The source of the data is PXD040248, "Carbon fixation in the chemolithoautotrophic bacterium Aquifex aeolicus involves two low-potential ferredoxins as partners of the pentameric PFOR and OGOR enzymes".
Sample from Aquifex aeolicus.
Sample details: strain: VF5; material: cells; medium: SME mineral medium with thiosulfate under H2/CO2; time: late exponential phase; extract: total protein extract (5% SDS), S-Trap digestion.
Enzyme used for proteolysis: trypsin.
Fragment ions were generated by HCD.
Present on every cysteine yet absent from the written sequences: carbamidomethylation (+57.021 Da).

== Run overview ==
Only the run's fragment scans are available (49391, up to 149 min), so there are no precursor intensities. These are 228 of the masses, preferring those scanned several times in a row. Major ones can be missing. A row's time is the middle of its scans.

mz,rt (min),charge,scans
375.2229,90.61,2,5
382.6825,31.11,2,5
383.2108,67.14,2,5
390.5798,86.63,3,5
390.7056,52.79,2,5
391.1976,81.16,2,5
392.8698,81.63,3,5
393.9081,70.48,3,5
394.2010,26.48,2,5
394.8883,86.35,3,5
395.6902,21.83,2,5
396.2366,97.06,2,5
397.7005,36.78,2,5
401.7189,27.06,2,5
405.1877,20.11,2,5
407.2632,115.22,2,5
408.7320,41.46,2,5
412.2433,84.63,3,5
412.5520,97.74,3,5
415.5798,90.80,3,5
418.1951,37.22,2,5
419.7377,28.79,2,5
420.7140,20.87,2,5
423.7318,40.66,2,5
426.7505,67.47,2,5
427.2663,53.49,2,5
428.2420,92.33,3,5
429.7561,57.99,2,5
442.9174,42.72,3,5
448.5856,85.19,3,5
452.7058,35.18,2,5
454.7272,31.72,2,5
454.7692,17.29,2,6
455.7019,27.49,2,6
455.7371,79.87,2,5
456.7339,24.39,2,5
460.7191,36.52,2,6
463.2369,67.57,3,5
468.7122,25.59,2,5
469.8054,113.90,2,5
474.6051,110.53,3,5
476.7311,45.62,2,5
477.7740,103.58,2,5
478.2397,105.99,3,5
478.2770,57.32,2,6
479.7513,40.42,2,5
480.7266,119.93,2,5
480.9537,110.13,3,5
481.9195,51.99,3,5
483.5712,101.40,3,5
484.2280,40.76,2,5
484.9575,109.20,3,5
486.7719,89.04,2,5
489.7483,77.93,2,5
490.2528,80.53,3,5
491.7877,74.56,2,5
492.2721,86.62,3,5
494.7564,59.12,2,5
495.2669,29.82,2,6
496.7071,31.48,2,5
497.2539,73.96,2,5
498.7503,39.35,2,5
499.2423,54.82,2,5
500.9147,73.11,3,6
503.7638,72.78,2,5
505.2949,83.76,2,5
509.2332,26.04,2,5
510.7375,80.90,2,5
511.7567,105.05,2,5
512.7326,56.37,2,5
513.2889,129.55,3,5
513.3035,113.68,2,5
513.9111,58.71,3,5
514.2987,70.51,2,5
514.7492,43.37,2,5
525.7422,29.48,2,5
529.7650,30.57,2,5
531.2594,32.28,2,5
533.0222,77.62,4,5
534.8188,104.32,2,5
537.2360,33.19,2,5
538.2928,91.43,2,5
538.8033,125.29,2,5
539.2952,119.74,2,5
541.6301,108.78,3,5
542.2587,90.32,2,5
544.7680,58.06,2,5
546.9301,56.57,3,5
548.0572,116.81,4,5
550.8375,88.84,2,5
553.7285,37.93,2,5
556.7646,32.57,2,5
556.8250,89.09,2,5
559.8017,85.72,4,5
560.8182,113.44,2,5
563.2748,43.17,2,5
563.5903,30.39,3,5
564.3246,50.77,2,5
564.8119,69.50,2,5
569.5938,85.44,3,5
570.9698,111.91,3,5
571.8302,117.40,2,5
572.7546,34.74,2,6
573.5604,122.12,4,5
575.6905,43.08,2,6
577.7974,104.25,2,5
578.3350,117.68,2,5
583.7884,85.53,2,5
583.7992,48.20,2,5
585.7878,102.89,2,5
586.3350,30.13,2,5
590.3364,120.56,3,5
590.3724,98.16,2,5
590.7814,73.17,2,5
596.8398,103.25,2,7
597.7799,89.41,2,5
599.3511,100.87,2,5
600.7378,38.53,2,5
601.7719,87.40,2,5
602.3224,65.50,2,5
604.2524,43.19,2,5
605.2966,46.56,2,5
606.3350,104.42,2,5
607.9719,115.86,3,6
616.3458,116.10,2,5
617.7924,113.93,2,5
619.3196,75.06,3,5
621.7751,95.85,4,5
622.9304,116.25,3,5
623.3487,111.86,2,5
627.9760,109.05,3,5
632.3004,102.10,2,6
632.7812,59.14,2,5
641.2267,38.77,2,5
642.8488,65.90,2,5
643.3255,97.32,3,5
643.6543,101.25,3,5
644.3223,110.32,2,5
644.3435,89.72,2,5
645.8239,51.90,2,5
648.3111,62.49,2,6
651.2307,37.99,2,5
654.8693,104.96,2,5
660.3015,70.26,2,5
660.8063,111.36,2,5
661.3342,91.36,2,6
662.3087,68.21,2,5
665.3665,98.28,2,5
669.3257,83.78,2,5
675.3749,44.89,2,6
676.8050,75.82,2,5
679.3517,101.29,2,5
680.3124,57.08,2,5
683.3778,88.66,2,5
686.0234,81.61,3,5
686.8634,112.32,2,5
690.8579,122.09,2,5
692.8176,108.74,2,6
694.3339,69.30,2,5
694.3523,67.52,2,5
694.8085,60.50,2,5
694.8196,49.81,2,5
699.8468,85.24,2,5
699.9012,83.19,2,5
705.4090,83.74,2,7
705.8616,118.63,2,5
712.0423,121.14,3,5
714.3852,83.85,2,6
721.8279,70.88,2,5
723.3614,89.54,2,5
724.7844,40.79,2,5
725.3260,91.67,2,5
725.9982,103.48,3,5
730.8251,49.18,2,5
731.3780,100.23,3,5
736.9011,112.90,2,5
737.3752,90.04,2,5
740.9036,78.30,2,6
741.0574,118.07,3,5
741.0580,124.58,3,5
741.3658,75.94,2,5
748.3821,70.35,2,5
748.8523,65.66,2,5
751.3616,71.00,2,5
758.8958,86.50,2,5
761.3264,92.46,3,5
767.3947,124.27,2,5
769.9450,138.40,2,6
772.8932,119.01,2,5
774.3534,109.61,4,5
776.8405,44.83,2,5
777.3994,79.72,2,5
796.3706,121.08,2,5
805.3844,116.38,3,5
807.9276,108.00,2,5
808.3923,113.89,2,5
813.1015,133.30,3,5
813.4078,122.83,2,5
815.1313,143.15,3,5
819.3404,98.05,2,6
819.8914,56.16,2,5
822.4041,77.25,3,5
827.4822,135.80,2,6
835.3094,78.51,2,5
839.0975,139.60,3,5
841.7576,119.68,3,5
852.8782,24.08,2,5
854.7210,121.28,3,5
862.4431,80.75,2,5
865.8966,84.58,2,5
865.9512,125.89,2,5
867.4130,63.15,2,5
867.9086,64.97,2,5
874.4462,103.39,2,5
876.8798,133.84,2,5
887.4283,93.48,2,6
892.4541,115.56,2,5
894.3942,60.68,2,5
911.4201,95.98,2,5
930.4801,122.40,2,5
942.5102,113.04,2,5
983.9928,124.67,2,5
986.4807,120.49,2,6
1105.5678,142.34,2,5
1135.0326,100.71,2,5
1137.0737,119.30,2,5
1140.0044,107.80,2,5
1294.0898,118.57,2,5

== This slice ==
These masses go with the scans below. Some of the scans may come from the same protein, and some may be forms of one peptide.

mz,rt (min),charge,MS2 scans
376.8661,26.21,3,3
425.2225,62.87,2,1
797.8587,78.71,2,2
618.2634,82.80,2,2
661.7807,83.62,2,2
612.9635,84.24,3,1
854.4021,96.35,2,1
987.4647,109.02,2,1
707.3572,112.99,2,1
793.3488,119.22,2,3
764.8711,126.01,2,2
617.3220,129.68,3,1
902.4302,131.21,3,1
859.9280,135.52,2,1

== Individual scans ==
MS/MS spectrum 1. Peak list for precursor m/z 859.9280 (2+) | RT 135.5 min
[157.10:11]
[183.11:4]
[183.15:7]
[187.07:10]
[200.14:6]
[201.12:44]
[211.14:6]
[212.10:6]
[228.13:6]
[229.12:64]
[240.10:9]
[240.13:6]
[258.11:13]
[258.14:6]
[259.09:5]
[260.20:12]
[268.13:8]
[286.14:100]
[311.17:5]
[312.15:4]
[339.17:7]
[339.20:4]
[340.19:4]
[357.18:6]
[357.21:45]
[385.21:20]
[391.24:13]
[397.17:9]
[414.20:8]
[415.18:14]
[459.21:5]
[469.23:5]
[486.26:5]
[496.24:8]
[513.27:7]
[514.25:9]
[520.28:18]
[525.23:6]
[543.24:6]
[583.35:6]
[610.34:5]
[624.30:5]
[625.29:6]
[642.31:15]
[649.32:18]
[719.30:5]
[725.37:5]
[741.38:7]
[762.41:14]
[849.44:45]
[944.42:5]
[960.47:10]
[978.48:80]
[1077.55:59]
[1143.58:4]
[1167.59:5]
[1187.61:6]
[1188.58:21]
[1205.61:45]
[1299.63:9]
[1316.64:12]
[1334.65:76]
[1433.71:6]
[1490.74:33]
Likeliest peptide: VEGVEQVESLEEMLK
Certainty: 99%
Assigned peaks: 260.20 y2+, 391.24 y3+, 520.28 y4+, 649.32 y5+, 762.41 y6+, 849.44 y7+, 978.48 y8+, 1077.55 y9+, 1205.61 y10+, 1334.65 y11+, 1433.71 y12+, 1490.74 y13+, 229.12 b2+, 286.14 b3+, 385.21 b4+, 514.25 b5+, 642.31 b6+, 741.38 b7+, 960.47 y8-H2O+, 1187.61 y10-H2O+, 1188.58 y10-NH3+, 1316.64 y11-H2O+, 268.13 b3-H2O+, 496.24 b5-H2O+, 624.30 b6-H2O+, 201.12 a2+, 258.14 a3+, 357.21 a4+, 157.10 internal GV, 187.07 internal EG, 200.14 internal QV-CO, 228.13 internal QV, 240.10 internal EQ-H2O, 258.11 internal EQ, 259.09 internal EE, 339.17 internal VEQ-H2O, 357.18 internal VEQ, 414.20 internal GVEQ, 415.18 internal EGVE, 459.21 internal ESLE

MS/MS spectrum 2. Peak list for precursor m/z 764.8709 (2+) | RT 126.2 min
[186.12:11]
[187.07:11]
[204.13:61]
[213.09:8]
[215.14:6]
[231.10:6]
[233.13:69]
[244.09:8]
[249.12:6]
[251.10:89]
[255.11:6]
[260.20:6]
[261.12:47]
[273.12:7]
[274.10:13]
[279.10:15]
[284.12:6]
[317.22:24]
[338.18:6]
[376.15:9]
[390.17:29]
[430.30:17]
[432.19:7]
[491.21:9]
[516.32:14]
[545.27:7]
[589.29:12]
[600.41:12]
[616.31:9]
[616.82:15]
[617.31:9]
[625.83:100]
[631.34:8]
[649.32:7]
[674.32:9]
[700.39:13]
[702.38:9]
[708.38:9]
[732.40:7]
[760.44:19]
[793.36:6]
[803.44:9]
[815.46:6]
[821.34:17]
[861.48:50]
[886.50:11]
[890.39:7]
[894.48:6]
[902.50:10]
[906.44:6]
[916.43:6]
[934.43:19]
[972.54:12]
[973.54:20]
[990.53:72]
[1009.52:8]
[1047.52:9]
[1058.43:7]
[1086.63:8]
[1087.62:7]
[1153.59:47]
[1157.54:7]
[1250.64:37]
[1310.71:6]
Likeliest peptide: DYPYETCGLLIGK
Certainty: 99%
Assigned peaks: 204.13 y2+, 317.22 y3+, 430.30 y4+, 600.41 y6+, 760.44 y7+, 861.48 y8+, 990.53 y9+, 1153.59 y10+, 1250.64 y11+, 625.83 y11++, 279.10 b2+, 376.15 b3+, 186.12 y2-H2O+, 616.82 y11-H2O++, 251.10 a2+, 213.09 internal ET-H2O, 231.10 internal ET, 233.13 internal YP-CO, 261.12 internal YP, 390.17 internal PYE, 432.19 internal TCGL, 491.21 internal PYET

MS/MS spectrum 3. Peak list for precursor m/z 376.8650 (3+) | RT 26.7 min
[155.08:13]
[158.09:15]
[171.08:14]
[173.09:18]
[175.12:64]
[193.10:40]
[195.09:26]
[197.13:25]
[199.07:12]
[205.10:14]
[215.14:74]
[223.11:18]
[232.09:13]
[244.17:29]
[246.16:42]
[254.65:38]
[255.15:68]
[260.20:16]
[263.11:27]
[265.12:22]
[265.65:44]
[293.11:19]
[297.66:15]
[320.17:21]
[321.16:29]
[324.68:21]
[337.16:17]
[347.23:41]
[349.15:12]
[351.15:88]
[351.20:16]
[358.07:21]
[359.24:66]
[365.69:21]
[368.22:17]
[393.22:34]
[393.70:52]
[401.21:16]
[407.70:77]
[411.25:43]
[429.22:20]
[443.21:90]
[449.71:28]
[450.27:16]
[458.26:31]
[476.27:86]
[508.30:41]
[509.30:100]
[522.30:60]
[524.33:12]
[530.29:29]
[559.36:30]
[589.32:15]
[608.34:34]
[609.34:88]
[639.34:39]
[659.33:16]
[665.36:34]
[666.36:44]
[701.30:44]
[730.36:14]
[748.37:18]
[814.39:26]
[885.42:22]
Likeliest peptide: HDRYEIAPK
Certainty: 90%
Assigned peaks: 244.17 y2+, 701.30 b5+, 351.15 b5++, 814.39 b6+, 407.70 b6++, 885.42 b7+, 443.21 b7++

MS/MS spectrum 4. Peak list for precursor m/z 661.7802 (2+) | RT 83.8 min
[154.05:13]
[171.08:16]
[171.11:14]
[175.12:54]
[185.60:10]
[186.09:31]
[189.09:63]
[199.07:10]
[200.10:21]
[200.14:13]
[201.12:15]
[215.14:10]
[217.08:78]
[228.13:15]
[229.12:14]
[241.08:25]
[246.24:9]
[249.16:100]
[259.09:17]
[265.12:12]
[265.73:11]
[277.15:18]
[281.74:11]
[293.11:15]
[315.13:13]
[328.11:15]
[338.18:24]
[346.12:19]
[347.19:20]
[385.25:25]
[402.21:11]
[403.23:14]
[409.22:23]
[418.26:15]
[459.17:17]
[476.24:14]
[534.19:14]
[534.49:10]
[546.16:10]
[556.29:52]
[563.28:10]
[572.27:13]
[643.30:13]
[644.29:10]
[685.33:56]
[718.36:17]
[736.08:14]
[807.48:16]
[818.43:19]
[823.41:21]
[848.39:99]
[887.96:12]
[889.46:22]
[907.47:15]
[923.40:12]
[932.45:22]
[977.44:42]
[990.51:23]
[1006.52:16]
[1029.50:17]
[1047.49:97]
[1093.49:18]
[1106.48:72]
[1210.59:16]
Likeliest peptide: SEEEYEFAYR
Certainty: 99%
Assigned peaks: 175.12 y1+, 338.18 y2+, 409.22 y3+, 556.29 y4+, 685.33 y5+, 848.39 y6+, 977.44 y7+, 1106.48 y8+, 217.08 b2+, 346.12 b3+, 199.07 b2-H2O+, 328.11 b3-H2O+, 189.09 a2+

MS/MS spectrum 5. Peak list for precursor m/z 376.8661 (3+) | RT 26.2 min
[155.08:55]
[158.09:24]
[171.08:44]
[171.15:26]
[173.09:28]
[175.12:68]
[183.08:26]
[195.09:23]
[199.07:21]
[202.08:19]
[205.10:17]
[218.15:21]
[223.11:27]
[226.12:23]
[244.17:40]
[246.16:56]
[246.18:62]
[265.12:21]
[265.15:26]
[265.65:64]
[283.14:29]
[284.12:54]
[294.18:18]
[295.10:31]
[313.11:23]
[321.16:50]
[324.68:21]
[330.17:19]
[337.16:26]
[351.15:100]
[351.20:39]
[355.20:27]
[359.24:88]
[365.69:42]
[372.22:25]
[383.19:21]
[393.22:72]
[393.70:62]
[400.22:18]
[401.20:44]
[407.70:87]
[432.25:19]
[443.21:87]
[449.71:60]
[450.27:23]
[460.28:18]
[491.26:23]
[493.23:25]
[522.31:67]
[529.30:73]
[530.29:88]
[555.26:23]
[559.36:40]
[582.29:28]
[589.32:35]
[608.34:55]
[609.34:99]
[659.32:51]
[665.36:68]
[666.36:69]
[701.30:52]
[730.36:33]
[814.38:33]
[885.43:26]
The same precursor as scan 3 and at about the same time. The peaks in common include scan 3's b5+, b5++, b6+, b6++, b7+, b7++ and y2+.
Likeliest peptide: HDRYEIAPK
Certainty: 75%
Assigned peaks: 244.17 y2+, 205.10 b3++, 701.30 b5+, 351.15 b5++, 814.38 b6+, 407.70 b6++, 885.43 b7+, 443.21 b7++

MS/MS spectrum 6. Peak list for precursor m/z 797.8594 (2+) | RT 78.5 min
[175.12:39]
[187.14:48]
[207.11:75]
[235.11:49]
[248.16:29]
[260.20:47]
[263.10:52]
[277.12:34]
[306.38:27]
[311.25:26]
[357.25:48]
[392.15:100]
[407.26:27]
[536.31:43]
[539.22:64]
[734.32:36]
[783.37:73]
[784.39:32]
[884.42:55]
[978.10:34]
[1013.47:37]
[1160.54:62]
Likeliest peptide: AYEAFETPNANPDR
Certainty: 90%
Assigned peaks: 175.12 y1+, 783.37 y7+, 884.42 y8+, 1013.47 y9+, 1160.54 y10+, 235.11 b2+, 207.11 a2+

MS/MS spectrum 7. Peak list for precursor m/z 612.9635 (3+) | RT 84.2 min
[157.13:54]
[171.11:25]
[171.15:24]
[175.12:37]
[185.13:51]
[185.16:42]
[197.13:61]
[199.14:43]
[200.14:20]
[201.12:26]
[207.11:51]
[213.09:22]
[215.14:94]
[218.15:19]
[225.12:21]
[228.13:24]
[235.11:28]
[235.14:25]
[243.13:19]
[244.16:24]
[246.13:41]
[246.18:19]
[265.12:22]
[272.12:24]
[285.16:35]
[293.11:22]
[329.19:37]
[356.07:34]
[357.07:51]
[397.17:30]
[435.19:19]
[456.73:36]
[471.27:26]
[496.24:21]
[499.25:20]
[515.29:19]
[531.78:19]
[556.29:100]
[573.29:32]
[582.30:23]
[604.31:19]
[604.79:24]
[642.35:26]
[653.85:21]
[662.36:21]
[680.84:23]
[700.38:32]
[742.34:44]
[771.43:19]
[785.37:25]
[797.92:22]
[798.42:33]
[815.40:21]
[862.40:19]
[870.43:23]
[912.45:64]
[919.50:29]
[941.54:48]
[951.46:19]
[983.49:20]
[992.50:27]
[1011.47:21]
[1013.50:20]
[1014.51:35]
Likeliest peptide: IAYEAFETPN[Deamidated]ANPDRK
Certainty: 90%
Not ruled out: IAYEAFETPNAN[Deamidated]PDRK, 5%
The site of the modification is ambiguous.
Assigned peaks for the first candidate: 515.29 y4+, 700.38 y6+, 815.40 y7+, 912.45 y8+, 456.73 y8++, 1013.50 y9+, 680.84 y12++, 862.40 y15++, 185.13 b2+, 157.13 a2+

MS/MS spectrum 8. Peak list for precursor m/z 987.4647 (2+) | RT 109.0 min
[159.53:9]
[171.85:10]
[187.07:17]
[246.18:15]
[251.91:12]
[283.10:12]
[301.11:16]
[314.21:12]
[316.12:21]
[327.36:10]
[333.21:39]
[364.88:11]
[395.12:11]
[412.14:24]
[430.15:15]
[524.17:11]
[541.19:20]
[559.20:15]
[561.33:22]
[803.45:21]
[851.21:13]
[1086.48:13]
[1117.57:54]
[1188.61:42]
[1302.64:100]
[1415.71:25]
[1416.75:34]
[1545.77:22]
Likeliest peptide: ENGEEINAEGQLEDISVK
Certainty: 99%
Assigned peaks: 246.18 y2+, 333.21 y3+, 561.33 y5+, 803.45 y7+, 1117.57 y10+, 1188.61 y11+, 1302.64 y12+, 301.11 b3+, 430.15 b4+, 559.20 b5+, 283.10 b3-H2O+, 412.14 b4-H2O+, 541.19 b5-H2O+, 187.07 internal GE, 316.12 internal GEE

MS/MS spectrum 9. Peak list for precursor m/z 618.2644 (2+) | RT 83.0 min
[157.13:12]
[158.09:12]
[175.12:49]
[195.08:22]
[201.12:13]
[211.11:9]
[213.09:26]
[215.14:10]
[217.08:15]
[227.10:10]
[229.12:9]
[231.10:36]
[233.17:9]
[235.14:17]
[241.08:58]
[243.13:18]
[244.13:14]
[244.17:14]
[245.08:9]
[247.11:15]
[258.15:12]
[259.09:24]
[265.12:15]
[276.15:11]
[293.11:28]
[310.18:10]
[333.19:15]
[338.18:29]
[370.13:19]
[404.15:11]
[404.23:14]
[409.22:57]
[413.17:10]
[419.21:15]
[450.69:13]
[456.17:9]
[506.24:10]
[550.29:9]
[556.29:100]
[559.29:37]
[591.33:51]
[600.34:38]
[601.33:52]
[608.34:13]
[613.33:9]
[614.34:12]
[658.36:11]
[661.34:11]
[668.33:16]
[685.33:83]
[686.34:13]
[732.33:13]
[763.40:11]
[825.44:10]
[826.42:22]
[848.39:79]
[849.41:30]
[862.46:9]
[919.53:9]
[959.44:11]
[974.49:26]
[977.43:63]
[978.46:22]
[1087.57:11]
Compared with scan 4, the neutral mass is about 87.03 Da lighter. Shared peaks include scan 4's y1+, y2+, y3+, y4+, y5+, y6+ and y7+. Shifted by that mass: scan 4's b3+ to 259.09 (b2+ here).
Likeliest peptide: EEEYEFAYR
Certainty: 99%
Assigned peaks: 175.12 y1+, 338.18 y2+, 409.22 y3+, 556.29 y4+, 685.33 y5+, 848.39 y6+, 977.43 y7+, 259.09 b2+, 158.09 y1-NH3+, 959.44 y7-H2O+, 241.08 b2-H2O+, 370.13 b3-H2O+, 231.10 a2+, 265.12 internal EY-CO, 293.11 internal EY

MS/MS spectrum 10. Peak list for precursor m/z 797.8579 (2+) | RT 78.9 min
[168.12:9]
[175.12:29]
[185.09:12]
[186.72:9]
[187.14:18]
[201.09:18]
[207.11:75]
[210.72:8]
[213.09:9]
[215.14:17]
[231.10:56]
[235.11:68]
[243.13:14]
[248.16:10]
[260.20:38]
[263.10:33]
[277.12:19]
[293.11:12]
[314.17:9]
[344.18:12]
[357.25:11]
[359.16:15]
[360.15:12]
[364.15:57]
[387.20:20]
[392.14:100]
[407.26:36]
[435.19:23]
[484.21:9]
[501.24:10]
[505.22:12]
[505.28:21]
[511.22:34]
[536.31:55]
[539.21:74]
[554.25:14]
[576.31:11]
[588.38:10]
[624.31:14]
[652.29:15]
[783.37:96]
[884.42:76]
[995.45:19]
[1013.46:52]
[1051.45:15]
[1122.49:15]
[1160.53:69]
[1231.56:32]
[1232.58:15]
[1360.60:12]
Same precursor as scan 6 and at about the same time. Shared peaks include scan 6's b2+, y1+, y7+, y8+, y9+ and y10+.
Likeliest peptide: AYEAFETPNANPDR
Certainty: 99%
Assigned peaks: 175.12 y1+, 387.20 y3+, 501.24 y4+, 783.37 y7+, 884.42 y8+, 1013.46 y9+, 1160.53 y10+, 1231.56 y11+, 1360.60 y12+, 235.11 b2+, 364.15 b3+, 435.19 b4+, 484.21 y4-NH3+, 995.45 y9-H2O+, 207.11 a2+, 185.09 internal PD-CO, 201.09 internal EA, 213.09 internal PD, 231.10 internal ET, 277.12 internal FE, 293.11 internal YE, 511.22 internal YEAF

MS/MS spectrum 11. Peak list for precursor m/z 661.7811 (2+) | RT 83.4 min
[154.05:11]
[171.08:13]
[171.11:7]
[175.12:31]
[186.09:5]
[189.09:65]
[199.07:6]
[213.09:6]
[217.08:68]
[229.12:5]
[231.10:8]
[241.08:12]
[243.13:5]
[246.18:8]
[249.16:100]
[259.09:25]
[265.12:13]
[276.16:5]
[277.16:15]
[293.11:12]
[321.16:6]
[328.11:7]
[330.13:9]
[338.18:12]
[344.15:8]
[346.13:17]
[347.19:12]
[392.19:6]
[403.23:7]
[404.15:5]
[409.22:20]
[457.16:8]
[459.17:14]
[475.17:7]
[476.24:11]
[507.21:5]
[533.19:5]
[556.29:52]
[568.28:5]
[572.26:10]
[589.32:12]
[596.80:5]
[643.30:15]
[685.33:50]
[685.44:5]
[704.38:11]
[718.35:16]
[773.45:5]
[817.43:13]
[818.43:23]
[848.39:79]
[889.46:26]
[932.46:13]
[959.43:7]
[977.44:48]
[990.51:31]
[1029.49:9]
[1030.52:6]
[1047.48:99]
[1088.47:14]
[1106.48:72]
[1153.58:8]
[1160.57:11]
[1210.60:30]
The same precursor as scan 4 and at about the same time. Recurring here: that scan's y1+, y2+, y3+, y4+, y5+, y6+, y7+ and y8+.
Likeliest peptide: SEEEYEFAYR
Certainty: 99%
Assigned peaks: 175.12 y1+, 338.18 y2+, 409.22 y3+, 556.29 y4+, 685.33 y5+, 848.39 y6+, 977.44 y7+, 1106.48 y8+, 217.08 b2+, 346.13 b3+, 475.17 b4+, 321.16 y2-NH3+, 959.43 y7-H2O+, 1088.47 y8-H2O+, 199.07 b2-H2O+, 328.11 b3-H2O+, 457.16 b4-H2O+, 189.09 a2+, 231.10 internal EE-CO, 241.08 internal EE-H2O, 259.09 internal EE, 265.12 internal EY-CO, 293.11 internal EY

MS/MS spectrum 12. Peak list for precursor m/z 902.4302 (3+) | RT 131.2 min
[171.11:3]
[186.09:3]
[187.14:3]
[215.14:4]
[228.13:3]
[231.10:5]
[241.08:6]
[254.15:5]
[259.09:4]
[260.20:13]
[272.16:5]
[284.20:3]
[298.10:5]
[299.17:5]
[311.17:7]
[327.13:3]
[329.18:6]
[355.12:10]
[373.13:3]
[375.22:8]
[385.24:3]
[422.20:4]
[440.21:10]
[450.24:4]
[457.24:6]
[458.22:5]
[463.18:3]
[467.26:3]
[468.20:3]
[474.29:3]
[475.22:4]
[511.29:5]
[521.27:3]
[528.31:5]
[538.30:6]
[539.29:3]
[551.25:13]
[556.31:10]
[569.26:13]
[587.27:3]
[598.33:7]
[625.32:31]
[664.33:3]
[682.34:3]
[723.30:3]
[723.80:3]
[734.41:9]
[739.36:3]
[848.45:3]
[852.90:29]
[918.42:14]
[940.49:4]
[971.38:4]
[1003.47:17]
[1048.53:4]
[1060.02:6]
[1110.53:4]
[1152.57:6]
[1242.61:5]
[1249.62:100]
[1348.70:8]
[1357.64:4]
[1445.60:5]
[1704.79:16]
Likeliest peptide: EEGGLTIGIMPSYDGHEANPYVDIK
Certainty: 99%
Assigned peaks: 260.20 y2+, 375.22 y3+, 474.29 y4+, 734.41 y6+, 848.45 y7+, 1048.53 y9+, 1242.61 y11+, 1357.64 y12+, 1704.79 y15+, 852.90 y15++, 918.42 y16++, 1003.47 y18++, 1060.02 y19++, 1110.53 y20++, 259.09 b2+, 373.13 b4+, 587.27 b6+, 241.08 b2-H2O+, 298.10 b3-H2O+, 355.12 b4-H2O+, 569.26 b6-H2O+, 682.34 b7-H2O+, 739.36 b8-H2O+, 231.10 a2+, 228.13 internal GGL, 284.20 internal IGI, 385.24 internal GLTI, 463.18 internal PSYD, 475.22 internal PYVD
Further peaks fit a co-eluting peptide: ASLGQVPPDLSSMYLAR (2+, m/z 902.97): 272.16 b3+, 329.18 b4+, 457.24 b5+, 556.31 b6+, 940.49 y8+, 1152.57 y10+, 1249.62 y11+, 1348.70 y12+

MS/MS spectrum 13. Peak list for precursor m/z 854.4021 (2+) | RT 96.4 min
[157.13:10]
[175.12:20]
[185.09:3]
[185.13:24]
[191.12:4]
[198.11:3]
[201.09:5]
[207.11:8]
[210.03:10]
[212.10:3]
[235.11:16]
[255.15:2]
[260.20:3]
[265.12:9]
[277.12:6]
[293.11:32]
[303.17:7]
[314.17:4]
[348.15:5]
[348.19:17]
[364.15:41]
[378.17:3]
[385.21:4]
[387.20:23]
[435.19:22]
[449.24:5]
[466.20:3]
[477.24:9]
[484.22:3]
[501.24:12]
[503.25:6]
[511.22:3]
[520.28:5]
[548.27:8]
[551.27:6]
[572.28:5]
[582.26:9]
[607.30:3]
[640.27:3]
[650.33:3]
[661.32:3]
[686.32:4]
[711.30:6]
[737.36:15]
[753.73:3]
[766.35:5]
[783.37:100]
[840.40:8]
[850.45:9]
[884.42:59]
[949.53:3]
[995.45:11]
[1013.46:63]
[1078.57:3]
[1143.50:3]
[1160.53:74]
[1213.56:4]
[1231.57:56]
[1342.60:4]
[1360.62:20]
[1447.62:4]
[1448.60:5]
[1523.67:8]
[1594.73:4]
Compared with scan 6, this peptide measures about 113.09 Da heavier. The peaks in common include scan 6's y1+, y7+, y8+, y9+ and y10+. Moved by the same mass: scan 6's b2+ to 348.19 (b3+ here).
Likeliest peptide: IAYEAFETPNANPDR
Certainty: 99%
Assigned peaks: 175.12 y1+, 387.20 y3+, 501.24 y4+, 572.28 y5+, 686.32 y6+, 783.37 y7+, 884.42 y8+, 1013.46 y9+, 1160.53 y10+, 1231.57 y11+, 1360.62 y12+, 1523.67 y13+, 1594.73 y14+, 185.13 b2+, 348.19 b3+, 477.24 b4+, 548.27 b5+, 484.22 y4-NH3+, 766.35 y7-NH3+, 995.45 y9-H2O+, 1143.50 y10-NH3+, 1213.56 y11-H2O+, 1342.60 y12-H2O+, 157.13 a2+, 449.24 a4+, 520.28 a5+, 201.09 internal EA, 207.11 internal AY-CO, 212.10 internal PN, 235.11 internal AY, 265.12 internal YE-CO, 277.12 internal FE, 293.11 internal YE, 348.15 internal EAF, 364.15 internal AYE, 378.17 internal FET, 435.19 internal AYEA, 511.22 internal YEAF

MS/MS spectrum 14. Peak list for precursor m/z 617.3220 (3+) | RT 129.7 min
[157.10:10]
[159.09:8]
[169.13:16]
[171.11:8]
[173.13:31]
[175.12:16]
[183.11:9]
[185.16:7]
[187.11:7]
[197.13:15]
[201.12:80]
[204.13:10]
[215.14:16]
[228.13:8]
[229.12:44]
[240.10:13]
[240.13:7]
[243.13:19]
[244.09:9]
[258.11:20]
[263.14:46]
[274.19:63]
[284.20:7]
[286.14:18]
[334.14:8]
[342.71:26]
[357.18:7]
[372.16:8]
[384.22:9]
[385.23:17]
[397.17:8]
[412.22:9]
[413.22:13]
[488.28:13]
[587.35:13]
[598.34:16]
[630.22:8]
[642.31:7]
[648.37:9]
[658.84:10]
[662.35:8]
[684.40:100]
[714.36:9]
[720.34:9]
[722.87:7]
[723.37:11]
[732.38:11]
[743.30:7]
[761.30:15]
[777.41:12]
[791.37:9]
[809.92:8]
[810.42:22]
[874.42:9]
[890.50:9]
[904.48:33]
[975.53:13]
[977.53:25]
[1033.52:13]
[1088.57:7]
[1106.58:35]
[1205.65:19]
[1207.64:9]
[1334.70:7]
Likeliest peptide: VEGVEQVESLEEMLKK isolated at M+3
Certainty: 99%
Assigned peaks: 648.37 y5+, 777.41 y6+, 890.50 y7+, 977.53 y8+, 1106.58 y9+, 1205.65 y10+, 809.92 y14++, 229.12 b2+, 286.14 b3+, 642.31 b6+, 1088.57 y9-H2O+, 658.84 y11-NH3++, 722.87 y12-H2O++, 723.37 b7-H2O+, 201.12 a2+, 357.18 internal VEQ, 810.42 y14++ 13C

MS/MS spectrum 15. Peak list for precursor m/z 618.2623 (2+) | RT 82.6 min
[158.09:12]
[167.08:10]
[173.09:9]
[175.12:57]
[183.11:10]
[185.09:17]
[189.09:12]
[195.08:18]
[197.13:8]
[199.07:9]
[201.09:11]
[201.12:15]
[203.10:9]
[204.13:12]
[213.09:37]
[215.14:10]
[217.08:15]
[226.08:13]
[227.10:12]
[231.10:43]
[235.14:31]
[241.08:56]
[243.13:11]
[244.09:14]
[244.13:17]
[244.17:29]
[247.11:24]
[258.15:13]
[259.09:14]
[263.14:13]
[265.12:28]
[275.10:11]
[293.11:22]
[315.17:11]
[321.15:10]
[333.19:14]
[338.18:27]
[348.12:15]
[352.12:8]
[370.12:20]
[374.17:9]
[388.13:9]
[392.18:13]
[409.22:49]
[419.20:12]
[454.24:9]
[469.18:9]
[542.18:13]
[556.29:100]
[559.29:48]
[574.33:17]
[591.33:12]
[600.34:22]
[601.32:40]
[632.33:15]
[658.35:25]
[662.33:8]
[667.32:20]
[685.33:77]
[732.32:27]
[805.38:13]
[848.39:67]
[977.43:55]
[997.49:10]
Same precursor as scan 9 and at about the same time. Shared peaks include scan 9's b2+, y1+, y2+, y3+, y4+, y5+, y6+ and y7+.
Likeliest peptide: EEEYEFAYR
Certainty: 99%
Assigned peaks: 175.12 y1+, 338.18 y2+, 409.22 y3+, 556.29 y4+, 685.33 y5+, 848.39 y6+, 977.43 y7+, 259.09 b2+, 388.13 b3+, 158.09 y1-NH3+, 321.15 y2-NH3+, 667.32 y5-H2O+, 241.08 b2-H2O+, 370.12 b3-H2O+, 231.10 a2+, 265.12 internal EY-CO, 275.10 internal EY-H2O, 293.11 internal EY

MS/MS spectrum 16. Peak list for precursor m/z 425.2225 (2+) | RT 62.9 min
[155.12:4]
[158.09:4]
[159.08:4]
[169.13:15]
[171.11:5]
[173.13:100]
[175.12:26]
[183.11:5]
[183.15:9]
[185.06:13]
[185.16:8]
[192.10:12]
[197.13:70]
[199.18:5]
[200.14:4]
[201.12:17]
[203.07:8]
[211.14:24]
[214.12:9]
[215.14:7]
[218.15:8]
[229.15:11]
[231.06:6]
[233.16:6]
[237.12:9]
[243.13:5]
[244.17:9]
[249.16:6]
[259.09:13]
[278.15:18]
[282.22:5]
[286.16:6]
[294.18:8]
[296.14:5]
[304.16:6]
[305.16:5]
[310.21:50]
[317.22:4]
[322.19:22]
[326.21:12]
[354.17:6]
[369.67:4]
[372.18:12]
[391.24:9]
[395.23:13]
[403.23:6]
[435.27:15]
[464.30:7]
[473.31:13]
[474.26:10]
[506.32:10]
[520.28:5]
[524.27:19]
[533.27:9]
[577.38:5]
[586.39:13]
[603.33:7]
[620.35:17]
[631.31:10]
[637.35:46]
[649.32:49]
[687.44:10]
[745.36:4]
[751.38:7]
Likeliest peptide: SLEEMLK
Certainty: 45%
Assigned peaks: 391.24 y3+, 520.28 y4+, 649.32 y5+, 201.12 b2+, 631.31 y5-H2O+, 183.11 b2-H2O+, 173.13 a2+, 354.17 internal LEE-H2O, 372.18 internal LEE

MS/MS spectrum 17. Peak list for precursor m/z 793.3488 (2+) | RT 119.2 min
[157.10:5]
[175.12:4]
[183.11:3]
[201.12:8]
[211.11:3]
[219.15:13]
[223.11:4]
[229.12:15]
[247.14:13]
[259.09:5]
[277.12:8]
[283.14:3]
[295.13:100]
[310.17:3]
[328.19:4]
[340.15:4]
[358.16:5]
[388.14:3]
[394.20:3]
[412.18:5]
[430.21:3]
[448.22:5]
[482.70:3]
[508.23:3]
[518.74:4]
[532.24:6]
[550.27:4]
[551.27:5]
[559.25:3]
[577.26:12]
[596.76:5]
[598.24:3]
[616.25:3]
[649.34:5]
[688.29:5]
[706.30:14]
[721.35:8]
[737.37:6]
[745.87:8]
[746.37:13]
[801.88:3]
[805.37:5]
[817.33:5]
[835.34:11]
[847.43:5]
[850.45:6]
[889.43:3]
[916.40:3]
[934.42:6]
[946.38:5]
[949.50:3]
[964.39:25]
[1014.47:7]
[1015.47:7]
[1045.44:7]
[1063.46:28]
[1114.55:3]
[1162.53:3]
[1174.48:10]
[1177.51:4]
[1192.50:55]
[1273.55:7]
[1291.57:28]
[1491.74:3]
Likeliest peptide: GDKFEEEEVEVFE
Certainty: 99%
Assigned peaks: 295.13 y2+, 394.20 y3+, 448.22 b4+, 577.26 b5+, 706.30 b6+, 835.34 b7+, 964.39 b8+, 482.70 b8++, 1063.46 b9+, 532.24 b9++, 1192.50 b10+, 596.76 b10++, 1291.57 b11+, 277.12 y2-H2O+, 283.14 b3-H2O+, 430.21 b4-H2O+, 559.25 b5-H2O+, 688.29 b6-H2O+, 817.33 b7-H2O+, 946.38 b8-H2O+, 1045.44 b9-H2O+, 1174.48 b10-H2O+, 1273.55 b11-H2O+, 201.12 internal EV-CO, 211.11 internal EV-H2O, 219.15 internal VF-CO, 229.12 internal EV, 247.14 internal VF, 259.09 internal EE, 310.17 internal VEV-H2O, 328.19 internal VEV, 340.15 internal EEV-H2O, 358.16 internal EEV, 388.14 internal EEE

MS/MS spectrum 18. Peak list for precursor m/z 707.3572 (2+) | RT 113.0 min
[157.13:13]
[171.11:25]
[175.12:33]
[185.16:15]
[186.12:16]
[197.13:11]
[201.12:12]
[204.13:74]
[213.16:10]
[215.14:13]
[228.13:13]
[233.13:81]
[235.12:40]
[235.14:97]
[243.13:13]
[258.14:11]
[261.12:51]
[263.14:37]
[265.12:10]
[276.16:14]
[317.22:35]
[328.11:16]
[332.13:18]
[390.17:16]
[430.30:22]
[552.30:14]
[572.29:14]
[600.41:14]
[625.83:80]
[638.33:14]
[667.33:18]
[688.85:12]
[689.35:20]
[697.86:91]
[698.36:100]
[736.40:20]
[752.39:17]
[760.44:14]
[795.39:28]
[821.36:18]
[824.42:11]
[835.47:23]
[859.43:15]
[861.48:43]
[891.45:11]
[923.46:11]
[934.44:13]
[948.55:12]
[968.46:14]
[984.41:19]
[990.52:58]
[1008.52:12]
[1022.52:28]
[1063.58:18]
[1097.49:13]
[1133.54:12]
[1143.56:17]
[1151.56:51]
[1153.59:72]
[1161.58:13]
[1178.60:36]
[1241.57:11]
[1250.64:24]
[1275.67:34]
Compared with scan 2, the neutral mass is about 115.03 Da lighter. Shared peaks include that scan's y4+, y6+, y7+, y8+, y9+, y10+, y11+ and y11++. Moved by the same mass: scan 2's b3+ to 261.12 (b2+ here).
Likeliest peptide: YPYETCGLLIGK
Certainty: 99%
Assigned peaks: 204.13 y2+, 317.22 y3+, 430.30 y4+, 600.41 y6+, 760.44 y7+, 861.48 y8+, 990.52 y9+, 1153.59 y10+, 1250.64 y11+, 625.83 y11++, 261.12 b2+, 984.41 b8+, 1097.49 b9+, 186.12 y2-H2O+, 233.13 a2+, 698.36 precursor-H2O++, 171.11 internal GL, 390.17 internal PYE

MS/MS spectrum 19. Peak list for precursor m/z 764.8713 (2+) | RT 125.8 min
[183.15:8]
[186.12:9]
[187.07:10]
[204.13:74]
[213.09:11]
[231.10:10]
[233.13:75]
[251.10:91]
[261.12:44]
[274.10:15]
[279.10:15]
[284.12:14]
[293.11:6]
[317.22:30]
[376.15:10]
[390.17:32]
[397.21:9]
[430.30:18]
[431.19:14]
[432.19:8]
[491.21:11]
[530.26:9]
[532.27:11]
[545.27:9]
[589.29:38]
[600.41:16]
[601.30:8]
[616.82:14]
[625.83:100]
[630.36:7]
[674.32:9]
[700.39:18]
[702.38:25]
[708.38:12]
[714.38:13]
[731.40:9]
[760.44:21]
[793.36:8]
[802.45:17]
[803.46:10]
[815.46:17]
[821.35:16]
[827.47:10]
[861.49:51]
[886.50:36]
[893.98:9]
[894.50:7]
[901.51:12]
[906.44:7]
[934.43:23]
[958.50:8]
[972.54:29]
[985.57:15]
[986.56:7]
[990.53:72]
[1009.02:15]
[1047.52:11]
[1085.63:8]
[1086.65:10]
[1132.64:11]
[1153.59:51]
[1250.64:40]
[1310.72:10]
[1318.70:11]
The same precursor as scan 2 and at about the same time. The peaks in common include that scan's y4+, y6+, y7+, y8+, y9+, y10+, y11+ and y11++.
Likeliest peptide: DYPYETCGLLIGK
Certainty: 99%
Assigned peaks: 204.13 y2+, 317.22 y3+, 430.30 y4+, 600.41 y6+, 760.44 y7+, 861.49 y8+, 990.53 y9+, 1153.59 y10+, 1250.64 y11+, 625.83 y11++, 279.10 b2+, 376.15 b3+, 186.12 y2-H2O+, 616.82 y11-H2O++, 251.10 a2+, 213.09 internal ET-H2O, 231.10 internal ET, 233.13 internal YP-CO, 261.12 internal YP, 293.11 internal YE, 390.17 internal PYE, 432.19 internal TCGL, 491.21 internal PYET
Further peaks fit a co-eluting peptide: SGETEDTFISHLAVATNAGQIK (3+, m/z 763.72): 274.10 b3+, 731.40 y7+, 802.45 y8+, 901.51 y9+, 1085.63 y11+

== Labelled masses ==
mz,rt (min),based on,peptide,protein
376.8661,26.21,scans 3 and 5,HDRYEIAPK,MPN domain-containing protein (O67597)
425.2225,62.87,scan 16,SLEEMLK (only a guess),"TIGR00725 family protein (O66531), if the peptide is right"
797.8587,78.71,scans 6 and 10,AYEAFETPNANPDR,MPN domain-containing protein (O67597)
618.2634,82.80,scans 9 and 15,EEEYEFAYR,TIGR00725 family protein (O66531)
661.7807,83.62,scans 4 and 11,SEEEYEFAYR,TIGR00725 family protein (O66531)
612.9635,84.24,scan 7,IAYEAFETPN[Deamidated]ANPDRK (site uncertain),MPN domain-containing protein (O67597)
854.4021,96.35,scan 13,IAYEAFETPNANPDR,MPN domain-containing protein (O67597)
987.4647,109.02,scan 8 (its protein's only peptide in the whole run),ENGEEINAEGQLEDISVK,aq_1917 (rests on one peptide)
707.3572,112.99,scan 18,YPYETCGLLIGK,MPN domain-containing protein (O67597)
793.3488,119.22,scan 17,GDKFEEEEVEVFE,MPN domain-containing protein (O67597)
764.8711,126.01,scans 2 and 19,DYPYETCGLLIGK,MPN domain-containing protein (O67597)
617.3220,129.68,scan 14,VEGVEQVESLEEMLKK isolated at M+3,TIGR00725 family protein (O66531)
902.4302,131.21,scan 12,EEGGLTIGIMPSYDGHEANPYVDIK,TIGR00725 family protein (O66531)
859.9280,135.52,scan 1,VEGVEQVESLEEMLK,TIGR00725 family protein (O66531)

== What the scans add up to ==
- Scans 1, 4, 9, 11, 12, 14 and 15: 5 peptides of TIGR00725 family protein (aq_134, O66531). These scans cover residues 13-22, 52-76 and 127-142 of its 151 residues. Scan 16 may belong here too.
- Scans 2, 3, 6, 7, 10, 13, 17, 18 and 19: 7 peptides of MPN domain-containing protein (aq_1691, O67597). These scans cover residues 19-31, 38-62 and 126-138 of its 138 residues. Scan 5 may belong here too.